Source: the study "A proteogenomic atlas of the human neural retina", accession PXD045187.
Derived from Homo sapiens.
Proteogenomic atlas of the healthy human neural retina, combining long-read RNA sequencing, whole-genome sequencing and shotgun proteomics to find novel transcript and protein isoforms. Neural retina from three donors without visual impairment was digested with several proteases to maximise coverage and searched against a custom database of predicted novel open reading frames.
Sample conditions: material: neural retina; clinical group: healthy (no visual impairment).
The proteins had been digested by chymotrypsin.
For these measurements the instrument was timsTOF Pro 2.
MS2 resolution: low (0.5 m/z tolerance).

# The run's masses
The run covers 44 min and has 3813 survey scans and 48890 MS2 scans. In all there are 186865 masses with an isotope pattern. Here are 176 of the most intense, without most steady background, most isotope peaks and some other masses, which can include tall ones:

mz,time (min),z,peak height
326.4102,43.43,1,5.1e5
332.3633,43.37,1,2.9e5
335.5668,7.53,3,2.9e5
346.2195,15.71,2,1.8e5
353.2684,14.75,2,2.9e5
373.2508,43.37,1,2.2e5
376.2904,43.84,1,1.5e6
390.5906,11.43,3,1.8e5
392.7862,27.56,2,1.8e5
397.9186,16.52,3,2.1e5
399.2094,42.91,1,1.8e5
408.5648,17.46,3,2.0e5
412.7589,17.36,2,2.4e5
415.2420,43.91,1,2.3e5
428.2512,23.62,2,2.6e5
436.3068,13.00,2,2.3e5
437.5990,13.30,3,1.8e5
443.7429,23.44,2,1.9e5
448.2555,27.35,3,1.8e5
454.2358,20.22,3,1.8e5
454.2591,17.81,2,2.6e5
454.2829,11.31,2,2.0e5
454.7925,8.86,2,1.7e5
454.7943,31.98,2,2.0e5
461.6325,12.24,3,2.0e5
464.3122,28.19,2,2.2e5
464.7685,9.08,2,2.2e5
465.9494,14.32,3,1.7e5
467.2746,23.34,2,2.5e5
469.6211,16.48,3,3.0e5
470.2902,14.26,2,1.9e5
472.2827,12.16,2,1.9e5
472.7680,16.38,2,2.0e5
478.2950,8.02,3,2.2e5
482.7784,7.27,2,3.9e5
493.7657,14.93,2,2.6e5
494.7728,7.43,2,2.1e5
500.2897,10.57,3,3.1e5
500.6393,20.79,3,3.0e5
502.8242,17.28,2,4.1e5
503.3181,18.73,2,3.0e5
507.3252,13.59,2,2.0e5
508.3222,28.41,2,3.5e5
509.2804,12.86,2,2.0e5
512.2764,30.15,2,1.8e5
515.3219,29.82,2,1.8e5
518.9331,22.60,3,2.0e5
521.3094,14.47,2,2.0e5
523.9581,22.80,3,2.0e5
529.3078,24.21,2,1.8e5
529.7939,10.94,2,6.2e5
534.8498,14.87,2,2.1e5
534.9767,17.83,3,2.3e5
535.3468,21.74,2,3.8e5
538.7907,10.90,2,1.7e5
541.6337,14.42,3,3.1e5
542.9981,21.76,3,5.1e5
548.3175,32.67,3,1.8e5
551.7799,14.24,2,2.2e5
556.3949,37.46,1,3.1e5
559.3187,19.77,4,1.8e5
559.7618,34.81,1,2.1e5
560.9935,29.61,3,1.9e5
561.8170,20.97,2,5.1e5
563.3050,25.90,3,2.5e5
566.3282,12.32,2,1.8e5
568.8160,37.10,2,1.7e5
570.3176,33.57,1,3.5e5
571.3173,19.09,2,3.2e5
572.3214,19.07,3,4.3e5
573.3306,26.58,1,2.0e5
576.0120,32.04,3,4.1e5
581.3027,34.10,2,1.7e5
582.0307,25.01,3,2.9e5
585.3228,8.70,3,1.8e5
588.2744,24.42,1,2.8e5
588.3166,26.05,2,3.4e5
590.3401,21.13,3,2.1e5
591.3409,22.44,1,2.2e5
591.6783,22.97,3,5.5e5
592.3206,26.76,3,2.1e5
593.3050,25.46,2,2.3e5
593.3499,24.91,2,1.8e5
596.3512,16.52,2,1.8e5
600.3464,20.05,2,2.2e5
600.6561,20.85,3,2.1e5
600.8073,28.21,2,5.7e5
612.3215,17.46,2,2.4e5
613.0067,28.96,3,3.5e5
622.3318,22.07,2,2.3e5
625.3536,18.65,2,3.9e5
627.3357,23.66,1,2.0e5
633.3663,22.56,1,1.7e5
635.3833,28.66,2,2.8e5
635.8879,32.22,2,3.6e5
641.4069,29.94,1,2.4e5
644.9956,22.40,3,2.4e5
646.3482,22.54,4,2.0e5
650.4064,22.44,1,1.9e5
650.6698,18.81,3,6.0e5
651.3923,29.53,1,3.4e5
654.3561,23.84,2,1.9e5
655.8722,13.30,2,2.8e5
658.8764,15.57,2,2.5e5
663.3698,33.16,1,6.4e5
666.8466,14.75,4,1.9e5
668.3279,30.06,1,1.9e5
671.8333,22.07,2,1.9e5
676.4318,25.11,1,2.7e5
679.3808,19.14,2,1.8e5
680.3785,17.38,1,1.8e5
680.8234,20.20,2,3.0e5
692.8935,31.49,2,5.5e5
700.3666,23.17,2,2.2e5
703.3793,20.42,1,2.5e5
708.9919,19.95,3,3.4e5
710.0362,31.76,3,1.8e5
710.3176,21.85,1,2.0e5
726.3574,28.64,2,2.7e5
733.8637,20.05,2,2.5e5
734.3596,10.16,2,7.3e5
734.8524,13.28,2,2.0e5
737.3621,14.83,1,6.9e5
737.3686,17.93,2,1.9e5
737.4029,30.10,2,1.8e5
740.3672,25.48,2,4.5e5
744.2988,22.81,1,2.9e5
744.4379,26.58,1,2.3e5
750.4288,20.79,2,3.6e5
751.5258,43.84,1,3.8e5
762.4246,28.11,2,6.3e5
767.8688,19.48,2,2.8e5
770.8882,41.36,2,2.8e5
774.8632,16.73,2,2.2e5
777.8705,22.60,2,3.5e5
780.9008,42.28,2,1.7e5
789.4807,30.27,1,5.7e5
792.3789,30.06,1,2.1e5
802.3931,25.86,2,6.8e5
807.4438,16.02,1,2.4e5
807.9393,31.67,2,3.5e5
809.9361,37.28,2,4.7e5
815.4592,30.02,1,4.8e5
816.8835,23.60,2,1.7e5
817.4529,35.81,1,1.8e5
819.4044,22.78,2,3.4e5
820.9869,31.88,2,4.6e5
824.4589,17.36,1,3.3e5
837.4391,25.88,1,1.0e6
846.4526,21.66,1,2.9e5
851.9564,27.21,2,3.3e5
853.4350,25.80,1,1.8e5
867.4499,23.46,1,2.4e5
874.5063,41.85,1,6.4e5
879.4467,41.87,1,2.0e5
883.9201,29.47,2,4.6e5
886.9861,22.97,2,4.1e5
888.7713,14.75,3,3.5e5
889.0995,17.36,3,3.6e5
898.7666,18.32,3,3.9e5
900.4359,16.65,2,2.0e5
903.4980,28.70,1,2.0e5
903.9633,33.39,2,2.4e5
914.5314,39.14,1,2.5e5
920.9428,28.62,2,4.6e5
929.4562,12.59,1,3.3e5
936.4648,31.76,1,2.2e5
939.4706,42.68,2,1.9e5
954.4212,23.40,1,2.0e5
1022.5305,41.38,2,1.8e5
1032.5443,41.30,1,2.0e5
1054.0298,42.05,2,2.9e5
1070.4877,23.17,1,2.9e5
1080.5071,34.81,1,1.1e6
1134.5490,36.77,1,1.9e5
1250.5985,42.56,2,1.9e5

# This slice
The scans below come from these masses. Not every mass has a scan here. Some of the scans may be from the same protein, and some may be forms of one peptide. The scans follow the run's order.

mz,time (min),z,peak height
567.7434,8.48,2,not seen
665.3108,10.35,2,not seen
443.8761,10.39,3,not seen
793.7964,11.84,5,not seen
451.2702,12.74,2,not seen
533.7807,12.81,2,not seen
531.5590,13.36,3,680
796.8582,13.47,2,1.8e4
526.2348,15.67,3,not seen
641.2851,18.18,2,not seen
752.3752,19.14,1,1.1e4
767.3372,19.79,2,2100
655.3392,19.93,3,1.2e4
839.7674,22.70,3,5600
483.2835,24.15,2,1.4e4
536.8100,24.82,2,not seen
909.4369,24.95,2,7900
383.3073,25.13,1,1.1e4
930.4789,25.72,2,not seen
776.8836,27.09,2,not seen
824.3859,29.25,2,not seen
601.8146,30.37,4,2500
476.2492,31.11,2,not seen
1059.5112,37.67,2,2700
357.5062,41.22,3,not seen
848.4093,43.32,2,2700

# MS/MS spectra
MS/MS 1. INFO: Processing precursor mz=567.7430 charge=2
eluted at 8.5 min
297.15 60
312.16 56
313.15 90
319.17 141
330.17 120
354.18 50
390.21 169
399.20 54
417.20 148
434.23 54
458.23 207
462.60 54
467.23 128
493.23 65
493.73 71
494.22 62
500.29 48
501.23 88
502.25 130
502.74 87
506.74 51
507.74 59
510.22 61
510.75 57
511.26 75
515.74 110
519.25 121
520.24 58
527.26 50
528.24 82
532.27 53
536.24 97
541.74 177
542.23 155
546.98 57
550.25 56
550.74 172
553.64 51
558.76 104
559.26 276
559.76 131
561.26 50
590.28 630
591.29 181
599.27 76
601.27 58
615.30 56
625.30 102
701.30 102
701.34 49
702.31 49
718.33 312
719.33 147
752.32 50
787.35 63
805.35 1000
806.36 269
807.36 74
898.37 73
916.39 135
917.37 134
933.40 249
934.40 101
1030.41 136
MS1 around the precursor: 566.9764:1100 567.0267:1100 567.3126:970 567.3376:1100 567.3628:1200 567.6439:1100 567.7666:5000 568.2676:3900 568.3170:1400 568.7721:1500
Interpreted peaks: {"y2 +HY": 319.17, "y3 +A": 390.21, "y4 +E": 519.25, "y5 +A": 590.28, "y6 +Q": 718.33, "y7 +S": 805.35, "y8 +Q": 933.40, "y8^2+": 467.23, "y9^2+ +S": 510.75, "b3 +NSQ": 330.17, "b4 +S": 417.20, "y4-H2O": 501.23, "y6-NH3": 701.30, "y7-H2O": 787.35, "y8-NH3": 916.39, "b3-H2O": 312.16, "b3-NH3": 313.15, "b4-H2O": 399.20, "b5-H2O": 527.26, "b5-NH3": 528.24, "b6-NH3": 599.27, "prec-H2O^2+": 558.76, "y5 M+1": 591.29, "y6 M+1": 719.33, "y7 M+1": 806.36, "y8 M+1": 934.40}
Candidate sequences:
1. NSQSQAEAHY (confident, 99%)

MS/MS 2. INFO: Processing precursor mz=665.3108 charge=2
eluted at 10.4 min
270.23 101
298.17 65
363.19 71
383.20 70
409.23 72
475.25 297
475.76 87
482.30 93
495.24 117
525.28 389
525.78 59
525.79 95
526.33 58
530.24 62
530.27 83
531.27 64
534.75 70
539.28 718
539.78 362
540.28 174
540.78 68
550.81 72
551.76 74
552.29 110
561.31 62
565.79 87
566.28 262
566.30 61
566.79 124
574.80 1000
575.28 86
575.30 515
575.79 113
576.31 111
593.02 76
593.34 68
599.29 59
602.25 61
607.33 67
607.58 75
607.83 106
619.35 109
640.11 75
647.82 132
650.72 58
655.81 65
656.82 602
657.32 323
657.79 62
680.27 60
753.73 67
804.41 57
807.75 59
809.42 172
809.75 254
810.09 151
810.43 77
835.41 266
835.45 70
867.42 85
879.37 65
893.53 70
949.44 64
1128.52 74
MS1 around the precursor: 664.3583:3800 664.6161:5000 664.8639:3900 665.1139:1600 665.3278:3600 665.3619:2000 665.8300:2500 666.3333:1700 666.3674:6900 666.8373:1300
Interpreted peaks: {"y4": 495.24, "b2 +RL": 270.23, "b4 +PD": 482.30, "b5 +H": 619.35, "b7 +SE": 835.41, "b8 +N": 949.44, "b8^2+": 475.25, "b9^2+ +Q": 539.28, "b10^2+ +A": 574.80, "y3-H2O": 363.19, "y5-NH3": 607.33, "b5-NH3": 602.25}
Candidate sequences:
1. RLPDHSENQAY (confident, 99%)

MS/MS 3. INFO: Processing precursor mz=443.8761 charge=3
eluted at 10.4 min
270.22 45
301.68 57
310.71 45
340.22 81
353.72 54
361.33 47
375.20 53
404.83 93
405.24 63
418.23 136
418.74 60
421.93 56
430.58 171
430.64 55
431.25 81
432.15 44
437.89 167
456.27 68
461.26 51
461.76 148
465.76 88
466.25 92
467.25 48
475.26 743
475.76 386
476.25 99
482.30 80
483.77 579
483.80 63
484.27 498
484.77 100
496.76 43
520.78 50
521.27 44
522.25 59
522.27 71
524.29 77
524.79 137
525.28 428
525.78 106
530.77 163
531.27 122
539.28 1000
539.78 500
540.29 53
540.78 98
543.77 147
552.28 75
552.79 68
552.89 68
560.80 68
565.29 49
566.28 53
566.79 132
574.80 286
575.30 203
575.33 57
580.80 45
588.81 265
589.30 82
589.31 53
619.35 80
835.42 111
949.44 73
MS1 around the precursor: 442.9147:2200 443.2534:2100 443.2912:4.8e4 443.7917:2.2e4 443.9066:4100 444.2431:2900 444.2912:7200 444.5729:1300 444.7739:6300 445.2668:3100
Same neutral mass as scan 2, at another charge and at about the same time. Shared peaks include scan 2's b2, b5, b7, b8, b8^2+, b9^2+ and b10^2+.
Interpreted peaks: {"b2 +RL": 270.22, "b5 +PDH": 619.35, "b6^2+ +S": 353.72, "b7 +E": 835.42, "b7^2+": 418.23, "b8 +N": 949.44, "b8^2+": 475.26, "b9^2+ +Q": 539.28, "b10^2+ +A": 574.80, "b8-H2O^2+": 466.25, "prec-H2O^3+": 437.89}
Candidate sequences:
1. RLPDHSENQAY (confident, 99%)

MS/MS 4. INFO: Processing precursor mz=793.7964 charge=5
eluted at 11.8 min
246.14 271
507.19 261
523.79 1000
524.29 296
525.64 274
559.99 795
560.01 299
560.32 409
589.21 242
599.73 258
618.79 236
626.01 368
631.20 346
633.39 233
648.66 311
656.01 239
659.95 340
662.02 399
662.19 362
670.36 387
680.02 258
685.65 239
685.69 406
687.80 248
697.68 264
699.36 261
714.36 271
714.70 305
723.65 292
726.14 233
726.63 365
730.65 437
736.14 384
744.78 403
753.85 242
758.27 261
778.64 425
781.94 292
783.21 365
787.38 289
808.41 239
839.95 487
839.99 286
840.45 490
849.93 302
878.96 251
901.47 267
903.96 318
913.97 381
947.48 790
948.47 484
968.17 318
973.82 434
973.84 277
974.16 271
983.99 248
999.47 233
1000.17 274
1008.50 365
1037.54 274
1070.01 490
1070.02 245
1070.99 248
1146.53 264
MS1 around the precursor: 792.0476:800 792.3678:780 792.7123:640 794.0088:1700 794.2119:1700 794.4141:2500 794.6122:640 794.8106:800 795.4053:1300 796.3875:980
Interpreted peaks: no ion series assigned
Candidate sequences: unassigned

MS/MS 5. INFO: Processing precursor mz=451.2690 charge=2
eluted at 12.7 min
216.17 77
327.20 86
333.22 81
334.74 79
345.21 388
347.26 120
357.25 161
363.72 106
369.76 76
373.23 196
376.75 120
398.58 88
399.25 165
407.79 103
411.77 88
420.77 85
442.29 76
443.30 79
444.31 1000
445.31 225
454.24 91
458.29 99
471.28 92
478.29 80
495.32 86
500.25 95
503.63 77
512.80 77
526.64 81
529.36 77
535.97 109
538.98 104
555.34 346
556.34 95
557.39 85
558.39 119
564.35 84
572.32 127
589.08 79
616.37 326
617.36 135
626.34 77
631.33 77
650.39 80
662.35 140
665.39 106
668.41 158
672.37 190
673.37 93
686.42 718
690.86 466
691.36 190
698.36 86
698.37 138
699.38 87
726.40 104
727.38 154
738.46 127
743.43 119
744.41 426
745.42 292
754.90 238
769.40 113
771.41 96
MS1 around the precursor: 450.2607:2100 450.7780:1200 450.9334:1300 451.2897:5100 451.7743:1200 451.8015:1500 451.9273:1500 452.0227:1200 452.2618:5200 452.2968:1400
Interpreted peaks: {"y3 +SKL": 347.26, "y4 +P": 444.31, "y5 +I": 557.39, "y6 +E": 686.42, "y7^2+ +K": 407.79, "b2 +SK": 216.17, "b3 +E": 345.21, "b4 +I": 458.29, "b5 +P": 555.34, "y6-H2O": 668.41, "y6-H2O^2+": 334.74, "b3-H2O": 327.20, "prec-H2O^2+": 442.29, "y4 M+1": 445.31, "b5 M+1": 556.34}
Candidate sequences:
1. SKEIPSKL (fairly confident, 85%)

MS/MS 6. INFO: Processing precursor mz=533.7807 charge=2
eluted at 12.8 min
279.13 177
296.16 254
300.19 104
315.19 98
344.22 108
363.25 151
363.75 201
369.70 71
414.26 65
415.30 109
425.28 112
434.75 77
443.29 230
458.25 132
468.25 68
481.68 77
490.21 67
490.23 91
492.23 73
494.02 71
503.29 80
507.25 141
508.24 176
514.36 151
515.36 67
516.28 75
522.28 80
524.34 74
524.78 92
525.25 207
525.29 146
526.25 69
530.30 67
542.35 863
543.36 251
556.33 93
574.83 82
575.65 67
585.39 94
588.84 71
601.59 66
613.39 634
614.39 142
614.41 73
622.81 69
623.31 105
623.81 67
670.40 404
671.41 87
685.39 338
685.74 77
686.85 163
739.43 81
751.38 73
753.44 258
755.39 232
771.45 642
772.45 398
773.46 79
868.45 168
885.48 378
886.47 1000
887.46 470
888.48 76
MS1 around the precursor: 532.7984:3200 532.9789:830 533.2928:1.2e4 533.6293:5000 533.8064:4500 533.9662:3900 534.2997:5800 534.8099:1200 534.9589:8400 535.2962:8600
Interpreted peaks: {"y2 +NY": 296.16, "y5 +AGT": 525.25, "b3 +KSQ": 344.22, "b4 +V": 443.29, "b5 +V": 542.35, "b6 +A": 613.39, "b7 +G": 670.40, "b8 +T": 771.45, "b9 +N": 885.48, "y2-NH3": 279.13, "y5-H2O": 507.25, "y5-NH3": 508.24, "b4-H2O": 425.28, "b5-H2O": 524.34, "b8-H2O": 753.44, "b9-NH3": 868.45, "a4": 415.30, "a5": 514.36, "a6": 585.39, "prec-H2O^2+": 524.78, "b5 M+1": 543.36, "b6 M+1": 614.39, "b7 M+1": 671.41, "b8 M+1": 772.45}
Candidate sequences:
1. KSQVVAGTNY (confident, 99%)

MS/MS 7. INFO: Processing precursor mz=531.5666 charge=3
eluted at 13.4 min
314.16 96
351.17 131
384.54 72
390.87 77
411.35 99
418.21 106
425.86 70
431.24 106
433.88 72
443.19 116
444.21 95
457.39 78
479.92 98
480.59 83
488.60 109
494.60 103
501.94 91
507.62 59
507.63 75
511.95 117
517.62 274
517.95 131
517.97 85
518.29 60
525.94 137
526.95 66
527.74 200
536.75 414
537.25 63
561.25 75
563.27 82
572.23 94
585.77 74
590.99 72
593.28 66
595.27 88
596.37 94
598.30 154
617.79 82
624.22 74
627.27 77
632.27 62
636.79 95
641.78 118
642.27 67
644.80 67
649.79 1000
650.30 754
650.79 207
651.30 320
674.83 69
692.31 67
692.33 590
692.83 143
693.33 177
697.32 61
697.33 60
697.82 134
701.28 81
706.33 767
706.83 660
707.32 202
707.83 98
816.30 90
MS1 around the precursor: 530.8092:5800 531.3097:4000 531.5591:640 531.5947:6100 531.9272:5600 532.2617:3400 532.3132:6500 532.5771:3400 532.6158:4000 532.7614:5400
Interpreted peaks: {"b4": 443.19, "b5 +E": 572.23, "b6 +E": 701.28, "b6^2+": 351.17, "b7 +D": 816.30, "b9^2+ +KQ": 536.75, "b12^2+ +PEI": 706.33, "y5-NH3": 632.27}
Candidate sequences:
1. HGTM(ox)EEDKQPEIY (confident, 98%)

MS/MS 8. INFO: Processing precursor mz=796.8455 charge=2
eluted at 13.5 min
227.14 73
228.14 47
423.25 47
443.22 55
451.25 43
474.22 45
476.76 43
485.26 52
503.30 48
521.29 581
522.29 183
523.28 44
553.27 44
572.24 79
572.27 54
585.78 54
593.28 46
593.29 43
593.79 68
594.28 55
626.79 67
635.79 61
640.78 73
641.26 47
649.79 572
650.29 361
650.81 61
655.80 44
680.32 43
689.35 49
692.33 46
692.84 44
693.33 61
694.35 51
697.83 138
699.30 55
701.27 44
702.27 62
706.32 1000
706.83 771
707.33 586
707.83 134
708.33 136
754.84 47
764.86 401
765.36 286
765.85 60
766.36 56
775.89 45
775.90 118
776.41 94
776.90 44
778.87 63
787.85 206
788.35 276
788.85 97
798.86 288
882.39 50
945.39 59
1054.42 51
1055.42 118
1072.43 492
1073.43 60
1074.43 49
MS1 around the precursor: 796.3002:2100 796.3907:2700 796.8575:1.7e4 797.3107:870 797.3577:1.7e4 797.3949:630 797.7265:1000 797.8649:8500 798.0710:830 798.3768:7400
Same neutral mass as scan 7, in a different charge state and at about the same time. The peaks in common include that scan's b4, b5, b6 and b12^2+.
Interpreted peaks: {"y4": 521.29, "b4": 443.22, "b5 +E": 572.24, "b6 +E": 701.27, "b9 +DKQ": 1072.43, "b12^2+ +PEI": 706.32, "y4-H2O": 503.30, "b9-H2O": 1054.42, "b9-NH3": 1055.42, "prec-H2O^2+": 787.85, "y4 M+1": 522.29, "b9 M+1": 1073.43}
Candidate sequences:
1. HGTM(ox)EEDKQPEIY (confident, 98%)

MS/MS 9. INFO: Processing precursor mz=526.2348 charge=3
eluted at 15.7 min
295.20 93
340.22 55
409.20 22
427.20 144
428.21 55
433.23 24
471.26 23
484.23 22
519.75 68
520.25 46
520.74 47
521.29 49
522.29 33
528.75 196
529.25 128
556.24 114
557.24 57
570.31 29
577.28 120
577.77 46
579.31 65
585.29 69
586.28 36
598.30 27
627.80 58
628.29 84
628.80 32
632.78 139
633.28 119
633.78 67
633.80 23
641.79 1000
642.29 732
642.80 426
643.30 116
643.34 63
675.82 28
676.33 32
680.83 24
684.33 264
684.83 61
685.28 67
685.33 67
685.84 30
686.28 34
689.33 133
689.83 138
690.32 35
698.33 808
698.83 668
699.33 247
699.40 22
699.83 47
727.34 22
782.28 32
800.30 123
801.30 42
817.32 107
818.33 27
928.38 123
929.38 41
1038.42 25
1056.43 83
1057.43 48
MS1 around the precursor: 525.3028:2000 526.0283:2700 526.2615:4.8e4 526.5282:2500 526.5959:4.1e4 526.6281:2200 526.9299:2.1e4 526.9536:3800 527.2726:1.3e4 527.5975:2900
Relative to scan 8, this peptide measures about 15.99 Da lighter. The peaks in common include that scan's y4. Moved by the same mass, divided by the ion's charge: that scan's b4 to 427.20, b5 to 556.24, b9 to 1056.43, b12^2+ to 698.33.
Interpreted peaks: {"y2 +IY": 295.20, "y4 +PE": 521.29, "b4": 427.20, "b5 +E": 556.24, "b7 +ED": 800.30, "b8 +K": 928.38, "b9 +Q": 1056.43, "b9^2+": 528.75, "b10^2+ +P": 577.28, "b12^2+ +EI": 698.33, "b4-H2O": 409.20, "b7-H2O": 782.28, "b9-H2O": 1038.42, "b12-H2O^2+": 689.33, "b4 M+1": 428.21, "b5 M+1": 557.24, "b7 M+1": 801.30, "b8 M+1": 929.38, "b9 M+1": 1057.43}
Candidate sequences:
1. HGTMEEDKQPEIY (confident, 99%)

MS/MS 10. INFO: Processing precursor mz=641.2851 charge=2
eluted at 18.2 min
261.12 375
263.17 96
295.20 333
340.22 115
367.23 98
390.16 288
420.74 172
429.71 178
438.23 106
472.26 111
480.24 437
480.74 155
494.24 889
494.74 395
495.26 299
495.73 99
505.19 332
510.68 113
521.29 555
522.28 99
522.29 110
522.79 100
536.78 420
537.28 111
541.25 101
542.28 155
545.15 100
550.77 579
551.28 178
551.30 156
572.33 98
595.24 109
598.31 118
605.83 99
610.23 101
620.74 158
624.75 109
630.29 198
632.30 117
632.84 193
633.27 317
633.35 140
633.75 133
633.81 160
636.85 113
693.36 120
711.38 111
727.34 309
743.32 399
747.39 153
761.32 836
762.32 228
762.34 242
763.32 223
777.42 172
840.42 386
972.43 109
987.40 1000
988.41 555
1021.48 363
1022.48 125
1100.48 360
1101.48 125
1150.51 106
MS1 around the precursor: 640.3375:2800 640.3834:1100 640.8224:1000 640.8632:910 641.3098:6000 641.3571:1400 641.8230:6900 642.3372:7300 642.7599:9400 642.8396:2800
Compared with scan 9, the neutral mass is about 295.13 Da lighter. The peaks in common include scan 9's y2 and y4. Moved by the same mass, divided by the ion's charge: scan 9's b5 to 261.12 (b2 here), b7 to 505.19 (b4 here), b8 to 633.27 (b5 here), b9 to 761.32 (b6 here), b12^2+ to 550.77 (b9^2+ here).
Interpreted peaks: {"y2 +IY": 295.20, "y4 +PE": 521.29, "y6 +KQ": 777.42, "y8 +ED": 1021.48, "y9 +E": 1150.51, "b2 +ME": 261.12, "b3 +E": 390.16, "b4 +D": 505.19, "b5 +K": 633.27, "b6 +Q": 761.32, "b8 +PE": 987.40, "b8^2+": 494.24, "b9 +I": 1100.48, "b9^2+": 550.77, "b6-H2O": 743.32, "b7-H2O": 840.42, "y4 M+1": 522.28, "b6 M+1": 762.32, "b8 M+1": 988.41, "y8 M+1": 1022.48, "b9 M+1": 1101.48}
Candidate sequences:
1. MEEDKQPEIY (confident, 99%)

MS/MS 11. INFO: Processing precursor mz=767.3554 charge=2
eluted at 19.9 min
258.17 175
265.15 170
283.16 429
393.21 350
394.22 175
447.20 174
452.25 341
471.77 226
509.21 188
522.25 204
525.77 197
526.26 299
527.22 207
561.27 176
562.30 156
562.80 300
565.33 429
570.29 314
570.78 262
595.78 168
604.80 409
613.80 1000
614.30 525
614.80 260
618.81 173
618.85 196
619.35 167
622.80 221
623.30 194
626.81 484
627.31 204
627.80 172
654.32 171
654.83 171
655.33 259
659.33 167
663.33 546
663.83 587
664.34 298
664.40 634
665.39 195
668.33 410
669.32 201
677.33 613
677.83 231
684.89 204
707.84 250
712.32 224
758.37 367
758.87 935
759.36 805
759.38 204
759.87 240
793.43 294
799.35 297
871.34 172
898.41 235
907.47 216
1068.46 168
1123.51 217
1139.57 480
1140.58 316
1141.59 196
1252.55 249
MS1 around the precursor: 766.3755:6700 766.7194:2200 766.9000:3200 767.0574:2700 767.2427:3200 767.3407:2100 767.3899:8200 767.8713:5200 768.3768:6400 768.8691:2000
Interpreted peaks: no ion series assigned
Candidate sequences: unassigned

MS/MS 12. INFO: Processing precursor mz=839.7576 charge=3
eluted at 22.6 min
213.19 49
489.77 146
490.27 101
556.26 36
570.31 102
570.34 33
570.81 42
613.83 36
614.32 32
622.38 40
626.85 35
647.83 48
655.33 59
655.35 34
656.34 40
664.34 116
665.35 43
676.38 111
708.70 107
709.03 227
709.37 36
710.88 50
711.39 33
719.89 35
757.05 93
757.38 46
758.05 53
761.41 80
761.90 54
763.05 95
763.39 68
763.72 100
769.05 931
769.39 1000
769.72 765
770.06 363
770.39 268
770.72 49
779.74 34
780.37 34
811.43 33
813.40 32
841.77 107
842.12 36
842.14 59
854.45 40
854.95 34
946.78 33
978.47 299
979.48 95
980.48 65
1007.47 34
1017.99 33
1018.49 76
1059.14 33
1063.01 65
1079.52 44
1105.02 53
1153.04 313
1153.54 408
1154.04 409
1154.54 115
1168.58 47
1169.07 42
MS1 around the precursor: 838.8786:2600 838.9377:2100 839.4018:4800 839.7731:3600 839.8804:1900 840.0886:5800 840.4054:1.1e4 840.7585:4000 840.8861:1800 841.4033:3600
Interpreted peaks: no ion series assigned
Candidate sequences: no peptide assigned

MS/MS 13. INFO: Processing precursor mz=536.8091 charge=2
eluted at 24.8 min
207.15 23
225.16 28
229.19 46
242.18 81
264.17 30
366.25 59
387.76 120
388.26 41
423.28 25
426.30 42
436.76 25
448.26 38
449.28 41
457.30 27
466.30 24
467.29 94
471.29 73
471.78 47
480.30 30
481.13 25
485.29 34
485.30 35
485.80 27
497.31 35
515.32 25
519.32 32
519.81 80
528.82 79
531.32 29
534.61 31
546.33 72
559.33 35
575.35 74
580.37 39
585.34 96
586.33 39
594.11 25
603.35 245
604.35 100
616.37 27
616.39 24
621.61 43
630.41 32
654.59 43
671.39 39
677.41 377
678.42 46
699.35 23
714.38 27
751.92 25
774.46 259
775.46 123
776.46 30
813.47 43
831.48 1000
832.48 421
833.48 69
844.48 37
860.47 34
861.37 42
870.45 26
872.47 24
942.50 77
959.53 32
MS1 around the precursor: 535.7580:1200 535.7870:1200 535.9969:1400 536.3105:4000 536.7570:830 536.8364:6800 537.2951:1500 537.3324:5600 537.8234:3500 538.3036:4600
Interpreted peaks: {"y2 +PL": 229.19, "y3 +H": 366.25, "y4 +T": 467.29, "y5 +I": 580.37, "y6 +P": 677.41, "y7 +P": 774.46, "y7^2+": 387.76, "y8 +G": 831.48, "y9 +Q": 959.53, "b2 +LQ": 242.18, "b8": 844.48, "y4-H2O": 449.28, "y8-H2O": 813.47, "y9-NH3": 942.50, "b2-NH3": 225.16, "y6 M+1": 678.42, "y7 M+1": 775.46, "y8 M+1": 832.48}
Candidate sequences:
1. LQGPPITHPL (confident, 99%)

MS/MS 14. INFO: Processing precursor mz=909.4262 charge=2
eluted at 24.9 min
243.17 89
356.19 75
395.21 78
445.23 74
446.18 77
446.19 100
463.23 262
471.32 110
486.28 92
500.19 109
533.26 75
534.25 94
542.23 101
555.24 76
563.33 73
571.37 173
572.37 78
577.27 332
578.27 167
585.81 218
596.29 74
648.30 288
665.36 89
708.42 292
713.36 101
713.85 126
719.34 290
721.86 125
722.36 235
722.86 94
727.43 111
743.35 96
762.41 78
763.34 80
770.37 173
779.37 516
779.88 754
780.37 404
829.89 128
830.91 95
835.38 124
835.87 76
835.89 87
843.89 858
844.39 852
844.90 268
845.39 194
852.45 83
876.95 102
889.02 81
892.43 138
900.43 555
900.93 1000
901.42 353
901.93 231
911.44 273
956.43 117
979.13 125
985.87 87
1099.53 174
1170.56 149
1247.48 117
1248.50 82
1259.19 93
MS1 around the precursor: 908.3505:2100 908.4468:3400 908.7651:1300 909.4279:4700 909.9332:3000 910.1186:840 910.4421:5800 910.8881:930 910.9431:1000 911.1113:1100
Interpreted peaks: {"y4": 463.23, "y5 +N": 577.27, "y6 +A": 648.30, "y7 +A": 719.34, "y11": 1247.48, "b5": 571.37, "b6 +H": 708.42, "b9 +DFE": 1099.53, "b10 +A": 1170.56, "b10^2+": 585.81, "b14^2+": 779.37, "b15^2+ +E": 843.89, "y2-H2O": 243.17, "y4-H2O": 445.23, "y4-NH3": 446.18, "prec-H2O^2+": 900.43, "b5 M+1": 572.37, "y5 M+1": 578.27, "y11 M+1": 1248.50}
Candidate sequences:
1. KVETLHDFEAANSDEL (confident, 99%)

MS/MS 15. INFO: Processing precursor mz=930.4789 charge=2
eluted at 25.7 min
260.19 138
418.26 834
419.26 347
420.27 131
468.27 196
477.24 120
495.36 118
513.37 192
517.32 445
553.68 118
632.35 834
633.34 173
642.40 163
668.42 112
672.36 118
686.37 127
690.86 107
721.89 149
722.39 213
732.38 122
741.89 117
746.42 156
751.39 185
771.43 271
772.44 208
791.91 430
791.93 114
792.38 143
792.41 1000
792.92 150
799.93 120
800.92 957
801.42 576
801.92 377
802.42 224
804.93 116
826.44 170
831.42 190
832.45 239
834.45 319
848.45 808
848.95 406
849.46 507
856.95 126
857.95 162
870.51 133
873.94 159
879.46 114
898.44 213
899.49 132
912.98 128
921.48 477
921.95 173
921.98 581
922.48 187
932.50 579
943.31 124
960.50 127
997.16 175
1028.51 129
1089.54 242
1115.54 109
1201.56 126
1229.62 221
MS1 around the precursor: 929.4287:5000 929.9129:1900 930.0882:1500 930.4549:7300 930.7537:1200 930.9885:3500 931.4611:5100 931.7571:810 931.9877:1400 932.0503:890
Interpreted peaks: {"y2 +IQ": 260.19, "y4 +GT": 418.26, "y5 +V": 517.32, "y6 +D": 632.35, "y8 +SL": 832.45, "y9 +Q": 960.50, "y10 +E": 1089.54, "y16^2+": 873.94, "b5": 513.37, "b6 +E": 642.40, "b7 +E": 771.43, "b9 +EQ": 1028.51, "b10 +S": 1115.54, "b15^2+": 800.92, "y11-NH3": 1201.56, "b5-H2O": 495.36, "prec-H2O^2+": 921.48, "y6 M+1": 633.34}
Candidate sequences:
1. ISKALEEEQSLDVGTIQ (confident, 99%)

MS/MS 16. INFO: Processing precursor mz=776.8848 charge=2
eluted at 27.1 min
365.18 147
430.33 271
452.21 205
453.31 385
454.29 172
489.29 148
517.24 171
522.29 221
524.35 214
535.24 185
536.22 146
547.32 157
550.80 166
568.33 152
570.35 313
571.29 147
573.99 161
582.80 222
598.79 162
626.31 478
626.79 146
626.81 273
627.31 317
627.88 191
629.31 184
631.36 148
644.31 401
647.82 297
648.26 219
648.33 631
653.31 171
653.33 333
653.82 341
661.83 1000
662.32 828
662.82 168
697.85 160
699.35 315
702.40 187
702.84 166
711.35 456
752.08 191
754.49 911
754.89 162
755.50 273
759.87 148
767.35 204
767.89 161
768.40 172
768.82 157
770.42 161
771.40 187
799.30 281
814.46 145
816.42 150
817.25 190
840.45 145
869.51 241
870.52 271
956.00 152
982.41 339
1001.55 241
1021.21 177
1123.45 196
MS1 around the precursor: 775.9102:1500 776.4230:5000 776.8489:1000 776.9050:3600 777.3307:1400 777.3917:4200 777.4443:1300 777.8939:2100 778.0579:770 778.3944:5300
Interpreted peaks: {"y4": 430.33, "y7 +PVQ": 754.49, "y8 +D": 869.51, "b3 +SNY": 365.18, "b4 +S": 452.21, "b7 +TMD": 799.30, "b10 +PVQ": 1123.45, "b11^2+ +K": 626.31, "b12^2+ +A": 661.83, "b13^2+ +V": 711.35, "b5-H2O": 535.24, "prec-H2O^2+": 767.89}
Candidate sequences:
1. SNYSTMDPVQKAVL (confident, 99%)

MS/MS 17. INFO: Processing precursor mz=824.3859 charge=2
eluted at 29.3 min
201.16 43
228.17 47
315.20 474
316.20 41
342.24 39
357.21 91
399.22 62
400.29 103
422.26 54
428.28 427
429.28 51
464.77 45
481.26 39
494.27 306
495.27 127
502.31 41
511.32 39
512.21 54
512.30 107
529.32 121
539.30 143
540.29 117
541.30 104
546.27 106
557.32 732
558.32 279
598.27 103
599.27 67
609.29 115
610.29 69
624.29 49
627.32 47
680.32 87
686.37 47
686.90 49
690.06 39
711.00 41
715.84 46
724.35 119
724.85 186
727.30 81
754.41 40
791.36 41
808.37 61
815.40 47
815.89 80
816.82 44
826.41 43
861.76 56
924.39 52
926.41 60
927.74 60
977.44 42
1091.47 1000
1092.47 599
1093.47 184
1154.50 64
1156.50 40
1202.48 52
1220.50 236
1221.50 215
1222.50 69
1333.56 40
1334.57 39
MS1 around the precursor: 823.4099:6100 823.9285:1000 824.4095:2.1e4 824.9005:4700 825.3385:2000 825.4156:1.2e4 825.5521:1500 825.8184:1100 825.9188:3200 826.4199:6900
Interpreted peaks: {"y4": 494.27, "y5 +D": 609.29, "y6 +A": 680.32, "y7 +Q": 808.37, "y10 +PAD": 1091.47, "y10^2+": 546.27, "y11 +E": 1220.50, "y12 +I": 1333.56, "y13^2+ +N": 724.35, "b2 +SL": 201.16, "b3 +N": 315.20, "b4 +I": 428.28, "b5 +E": 557.32, "b11": 1154.50, "y7-NH3": 791.36, "y9-NH3": 977.44, "y11-H2O": 1202.48, "b5-H2O": 539.30, "a4": 400.29, "a5": 529.32, "prec-H2O^2+": 815.40, "b4 M+1": 429.28, "y4 M+1": 495.27, "b5 M+1": 558.32, "y10 M+1": 1092.47, "y11 M+1": 1221.50, "y12 M+1": 1334.57}
Candidate sequences:
1. SLNIEPADQADPCKF (confident, 99%)

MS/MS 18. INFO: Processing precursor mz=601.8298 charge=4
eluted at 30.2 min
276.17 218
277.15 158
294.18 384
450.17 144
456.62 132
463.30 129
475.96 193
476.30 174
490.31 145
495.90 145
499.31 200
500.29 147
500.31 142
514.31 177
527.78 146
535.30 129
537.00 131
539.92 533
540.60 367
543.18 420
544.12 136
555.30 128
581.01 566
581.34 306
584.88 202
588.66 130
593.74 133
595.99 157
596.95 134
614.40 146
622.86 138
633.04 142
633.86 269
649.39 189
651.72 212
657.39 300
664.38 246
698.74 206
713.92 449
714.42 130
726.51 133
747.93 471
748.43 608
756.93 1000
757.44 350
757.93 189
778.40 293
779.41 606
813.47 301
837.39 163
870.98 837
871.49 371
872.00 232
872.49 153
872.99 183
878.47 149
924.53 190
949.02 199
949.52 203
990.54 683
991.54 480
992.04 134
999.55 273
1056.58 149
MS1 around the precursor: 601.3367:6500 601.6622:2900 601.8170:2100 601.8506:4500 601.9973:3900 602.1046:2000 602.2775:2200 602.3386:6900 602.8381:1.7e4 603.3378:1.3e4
Interpreted peaks: {"y2 +QF": 294.18, "y6": 664.38, "y7 +D": 779.41, "b6": 726.51, "b10^2+": 584.88, "b11^2+ +E": 649.39, "b13^2+ +QS": 756.93, "b14^2+ +L": 813.47, "b15^2+ +D": 870.98, "b15^3+": 581.01, "b17^2+ +VG": 949.52, "b18^2+ +T": 999.55, "b19^2+ +I": 1056.58, "y2-H2O": 276.17, "y4-H2O": 490.31}
Candidate sequences:
1. KRLISKALEEEQSLDVGTIQF (confident, 99%)

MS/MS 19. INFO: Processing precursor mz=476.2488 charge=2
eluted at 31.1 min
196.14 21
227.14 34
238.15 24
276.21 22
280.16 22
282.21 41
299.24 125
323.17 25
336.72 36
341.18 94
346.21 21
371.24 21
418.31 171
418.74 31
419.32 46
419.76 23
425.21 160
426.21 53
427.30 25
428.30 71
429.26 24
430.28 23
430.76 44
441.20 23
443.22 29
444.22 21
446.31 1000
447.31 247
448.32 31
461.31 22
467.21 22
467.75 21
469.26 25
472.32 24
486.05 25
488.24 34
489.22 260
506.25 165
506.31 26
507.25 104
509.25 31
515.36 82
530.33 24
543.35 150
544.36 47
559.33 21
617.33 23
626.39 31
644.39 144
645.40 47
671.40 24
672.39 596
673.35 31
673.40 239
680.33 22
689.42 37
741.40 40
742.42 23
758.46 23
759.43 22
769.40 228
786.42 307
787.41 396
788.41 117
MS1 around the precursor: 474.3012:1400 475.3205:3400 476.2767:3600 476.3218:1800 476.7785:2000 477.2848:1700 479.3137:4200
Interpreted peaks: {"y2 +NF": 280.16, "y4 +PE": 506.25, "b3 +KGL": 299.24, "b4 +F": 446.31, "b5 +P": 543.35, "b6 +E": 672.39, "b7 +N": 786.42, "y4-H2O": 488.24, "y4-NH3": 489.22, "b3-NH3": 282.21, "b4-H2O": 428.30, "b7-NH3": 769.40, "a4": 418.31, "a5": 515.36, "a6": 644.39, "a7": 758.46, "b4 M+1": 447.31, "b5 M+1": 544.36, "b6 M+1": 673.35}
Candidate sequences:
1. KGLFPENF (confident, 99%)

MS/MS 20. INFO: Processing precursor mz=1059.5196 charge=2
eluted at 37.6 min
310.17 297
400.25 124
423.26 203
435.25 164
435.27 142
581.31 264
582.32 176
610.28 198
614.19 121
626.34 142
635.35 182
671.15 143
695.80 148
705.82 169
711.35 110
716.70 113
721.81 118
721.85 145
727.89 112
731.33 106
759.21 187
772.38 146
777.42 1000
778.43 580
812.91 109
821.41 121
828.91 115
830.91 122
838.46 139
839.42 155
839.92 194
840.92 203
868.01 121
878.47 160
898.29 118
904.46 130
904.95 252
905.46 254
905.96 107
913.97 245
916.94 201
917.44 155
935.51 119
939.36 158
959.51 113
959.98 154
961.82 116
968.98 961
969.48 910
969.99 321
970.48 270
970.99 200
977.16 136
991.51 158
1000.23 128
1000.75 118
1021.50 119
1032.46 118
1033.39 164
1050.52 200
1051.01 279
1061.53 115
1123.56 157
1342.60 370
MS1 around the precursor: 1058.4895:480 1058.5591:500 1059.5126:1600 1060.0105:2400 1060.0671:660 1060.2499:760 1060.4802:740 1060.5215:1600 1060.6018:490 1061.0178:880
Interpreted peaks: {"y2 +QY": 310.17, "y3 +L": 423.26, "y5 +SA": 581.31, "y7 +PV": 777.42, "y8 +T": 878.47, "y16^2+": 916.94, "b6": 635.35, "b18^2+": 968.98, "prec-H2O^2+": 1050.52, "y7 M+1": 778.43}
Candidate sequences:
1. VSVPDHFLEDTTPVSALQY (confident, 99%)

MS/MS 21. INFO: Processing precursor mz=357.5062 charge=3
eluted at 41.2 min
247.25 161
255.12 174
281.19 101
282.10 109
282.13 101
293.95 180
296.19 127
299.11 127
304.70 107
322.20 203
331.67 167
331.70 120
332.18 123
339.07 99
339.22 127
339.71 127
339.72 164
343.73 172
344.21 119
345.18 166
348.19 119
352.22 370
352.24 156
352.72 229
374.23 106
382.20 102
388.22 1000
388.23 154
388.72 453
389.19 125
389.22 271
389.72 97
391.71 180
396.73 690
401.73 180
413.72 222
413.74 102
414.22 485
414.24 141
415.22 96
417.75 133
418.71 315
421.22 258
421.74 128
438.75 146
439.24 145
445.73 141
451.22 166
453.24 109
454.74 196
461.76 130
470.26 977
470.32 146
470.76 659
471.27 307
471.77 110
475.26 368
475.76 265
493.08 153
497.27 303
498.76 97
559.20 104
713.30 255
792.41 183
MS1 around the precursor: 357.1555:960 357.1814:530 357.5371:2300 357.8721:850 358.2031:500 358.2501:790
Interpreted peaks: no ion series assigned
Candidate sequences: none found

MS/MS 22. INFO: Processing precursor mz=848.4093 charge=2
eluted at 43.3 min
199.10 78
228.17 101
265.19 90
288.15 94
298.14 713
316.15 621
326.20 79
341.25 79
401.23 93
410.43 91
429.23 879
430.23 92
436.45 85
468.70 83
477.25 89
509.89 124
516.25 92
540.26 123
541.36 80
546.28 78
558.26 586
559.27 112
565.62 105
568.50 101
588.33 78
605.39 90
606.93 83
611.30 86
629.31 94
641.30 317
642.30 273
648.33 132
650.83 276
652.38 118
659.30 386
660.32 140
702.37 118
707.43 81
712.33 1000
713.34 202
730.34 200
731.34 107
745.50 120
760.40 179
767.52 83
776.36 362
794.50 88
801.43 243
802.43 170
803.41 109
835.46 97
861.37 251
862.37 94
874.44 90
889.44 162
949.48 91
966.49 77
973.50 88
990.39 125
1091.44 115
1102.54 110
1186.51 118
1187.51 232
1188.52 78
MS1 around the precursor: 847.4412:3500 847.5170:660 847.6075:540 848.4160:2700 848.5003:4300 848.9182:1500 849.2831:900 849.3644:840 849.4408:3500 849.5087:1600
Interpreted peaks: {"y2 +VF": 265.19, "y5 +LIN": 605.39, "y7 +ET": 835.46, "y8 +M": 966.49, "b3 +(ac)-GSE": 316.15, "b4 +L": 429.23, "b5 +E": 558.26, "b6 +T": 659.30, "b7 +A": 730.34, "b8 +M": 861.37, "b9 +E": 990.39, "b10 +T": 1091.44, "y5-NH3": 588.33, "y8-NH3": 949.48, "b3-H2O": 298.14, "b5-H2O": 540.26, "b6-H2O": 641.30, "b7-H2O": 712.33, "b11-H2O": 1186.51, "a3": 288.15, "a4": 401.23, "a7": 702.37, "b4 M+1": 430.23, "b5 M+1": 559.27, "b6 M+1": 660.32, "b7-H2O M+1": 713.34, "b7 M+1": 731.34, "b8 M+1": 862.37}
Candidate sequences:
1. (ac)-GSELETAMETLINVF (confident, 99%)

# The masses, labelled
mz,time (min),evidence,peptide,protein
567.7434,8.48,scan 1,NSQSQAEAHY,ZNF385A
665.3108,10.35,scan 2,RLPDHSENQAY,IMPG1
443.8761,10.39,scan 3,RLPDHSENQAY,IMPG1
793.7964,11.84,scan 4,no label,-
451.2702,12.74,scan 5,SKEIPSKL,-
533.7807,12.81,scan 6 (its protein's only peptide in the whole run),KSQVVAGTNY,CSTB (rests on one peptide)
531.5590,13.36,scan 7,HGTM(ox)EEDKQPEIY,IMPG1
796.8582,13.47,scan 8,HGTM(ox)EEDKQPEIY,IMPG1
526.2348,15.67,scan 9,HGTMEEDKQPEIY,IMPG1
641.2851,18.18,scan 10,MEEDKQPEIY,IMPG1
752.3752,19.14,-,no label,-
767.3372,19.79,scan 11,no label,-
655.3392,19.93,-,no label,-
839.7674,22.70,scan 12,no label,-
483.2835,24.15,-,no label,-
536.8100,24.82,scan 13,LQGPPITHPL,ZNF385A
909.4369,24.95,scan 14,KVETLHDFEAANSDEL,AMPH
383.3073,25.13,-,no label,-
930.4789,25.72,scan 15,ISKALEEEQSLDVGTIQ,IMPG1
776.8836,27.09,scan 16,SNYSTMDPVQKAVL,ZNF385A
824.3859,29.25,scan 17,SLNIEPADQADPCKF,IMPG1
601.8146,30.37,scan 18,KRLISKALEEEQSLDVGTIQF,IMPG1
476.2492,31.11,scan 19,KGLFPENF,AMPH
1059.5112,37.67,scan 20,VSVPDHFLEDTTPVSALQY,IMPG1
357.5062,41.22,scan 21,no label,-
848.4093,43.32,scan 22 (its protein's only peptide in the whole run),(ac)-GSELETAMETLINVF,S100A1 (rests on one peptide)

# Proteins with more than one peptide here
- Scans 1, 13 and 16: 3 peptides of Zinc finger protein 385A (ZNF385A, Q96PM9). These scans cover residues 45-58, 84-93 and 357-366 of its 386 residues.
- Scans 2, 3, 7, 8, 9, 10, 15, 17, 18 and 20: 7 peptides of Interphotoreceptor matrix proteoglycan 1 (IMPG1, Q17R60). These scans cover residues 337-349, 356-376, 540-558, 676-690 and 748-758 of its 797 residues.
- Scans 14 and 19: 2 peptides of Amphiphysin (AMPH, P49418). These scans cover residues 626-641 and 683-690 of its 695 residues.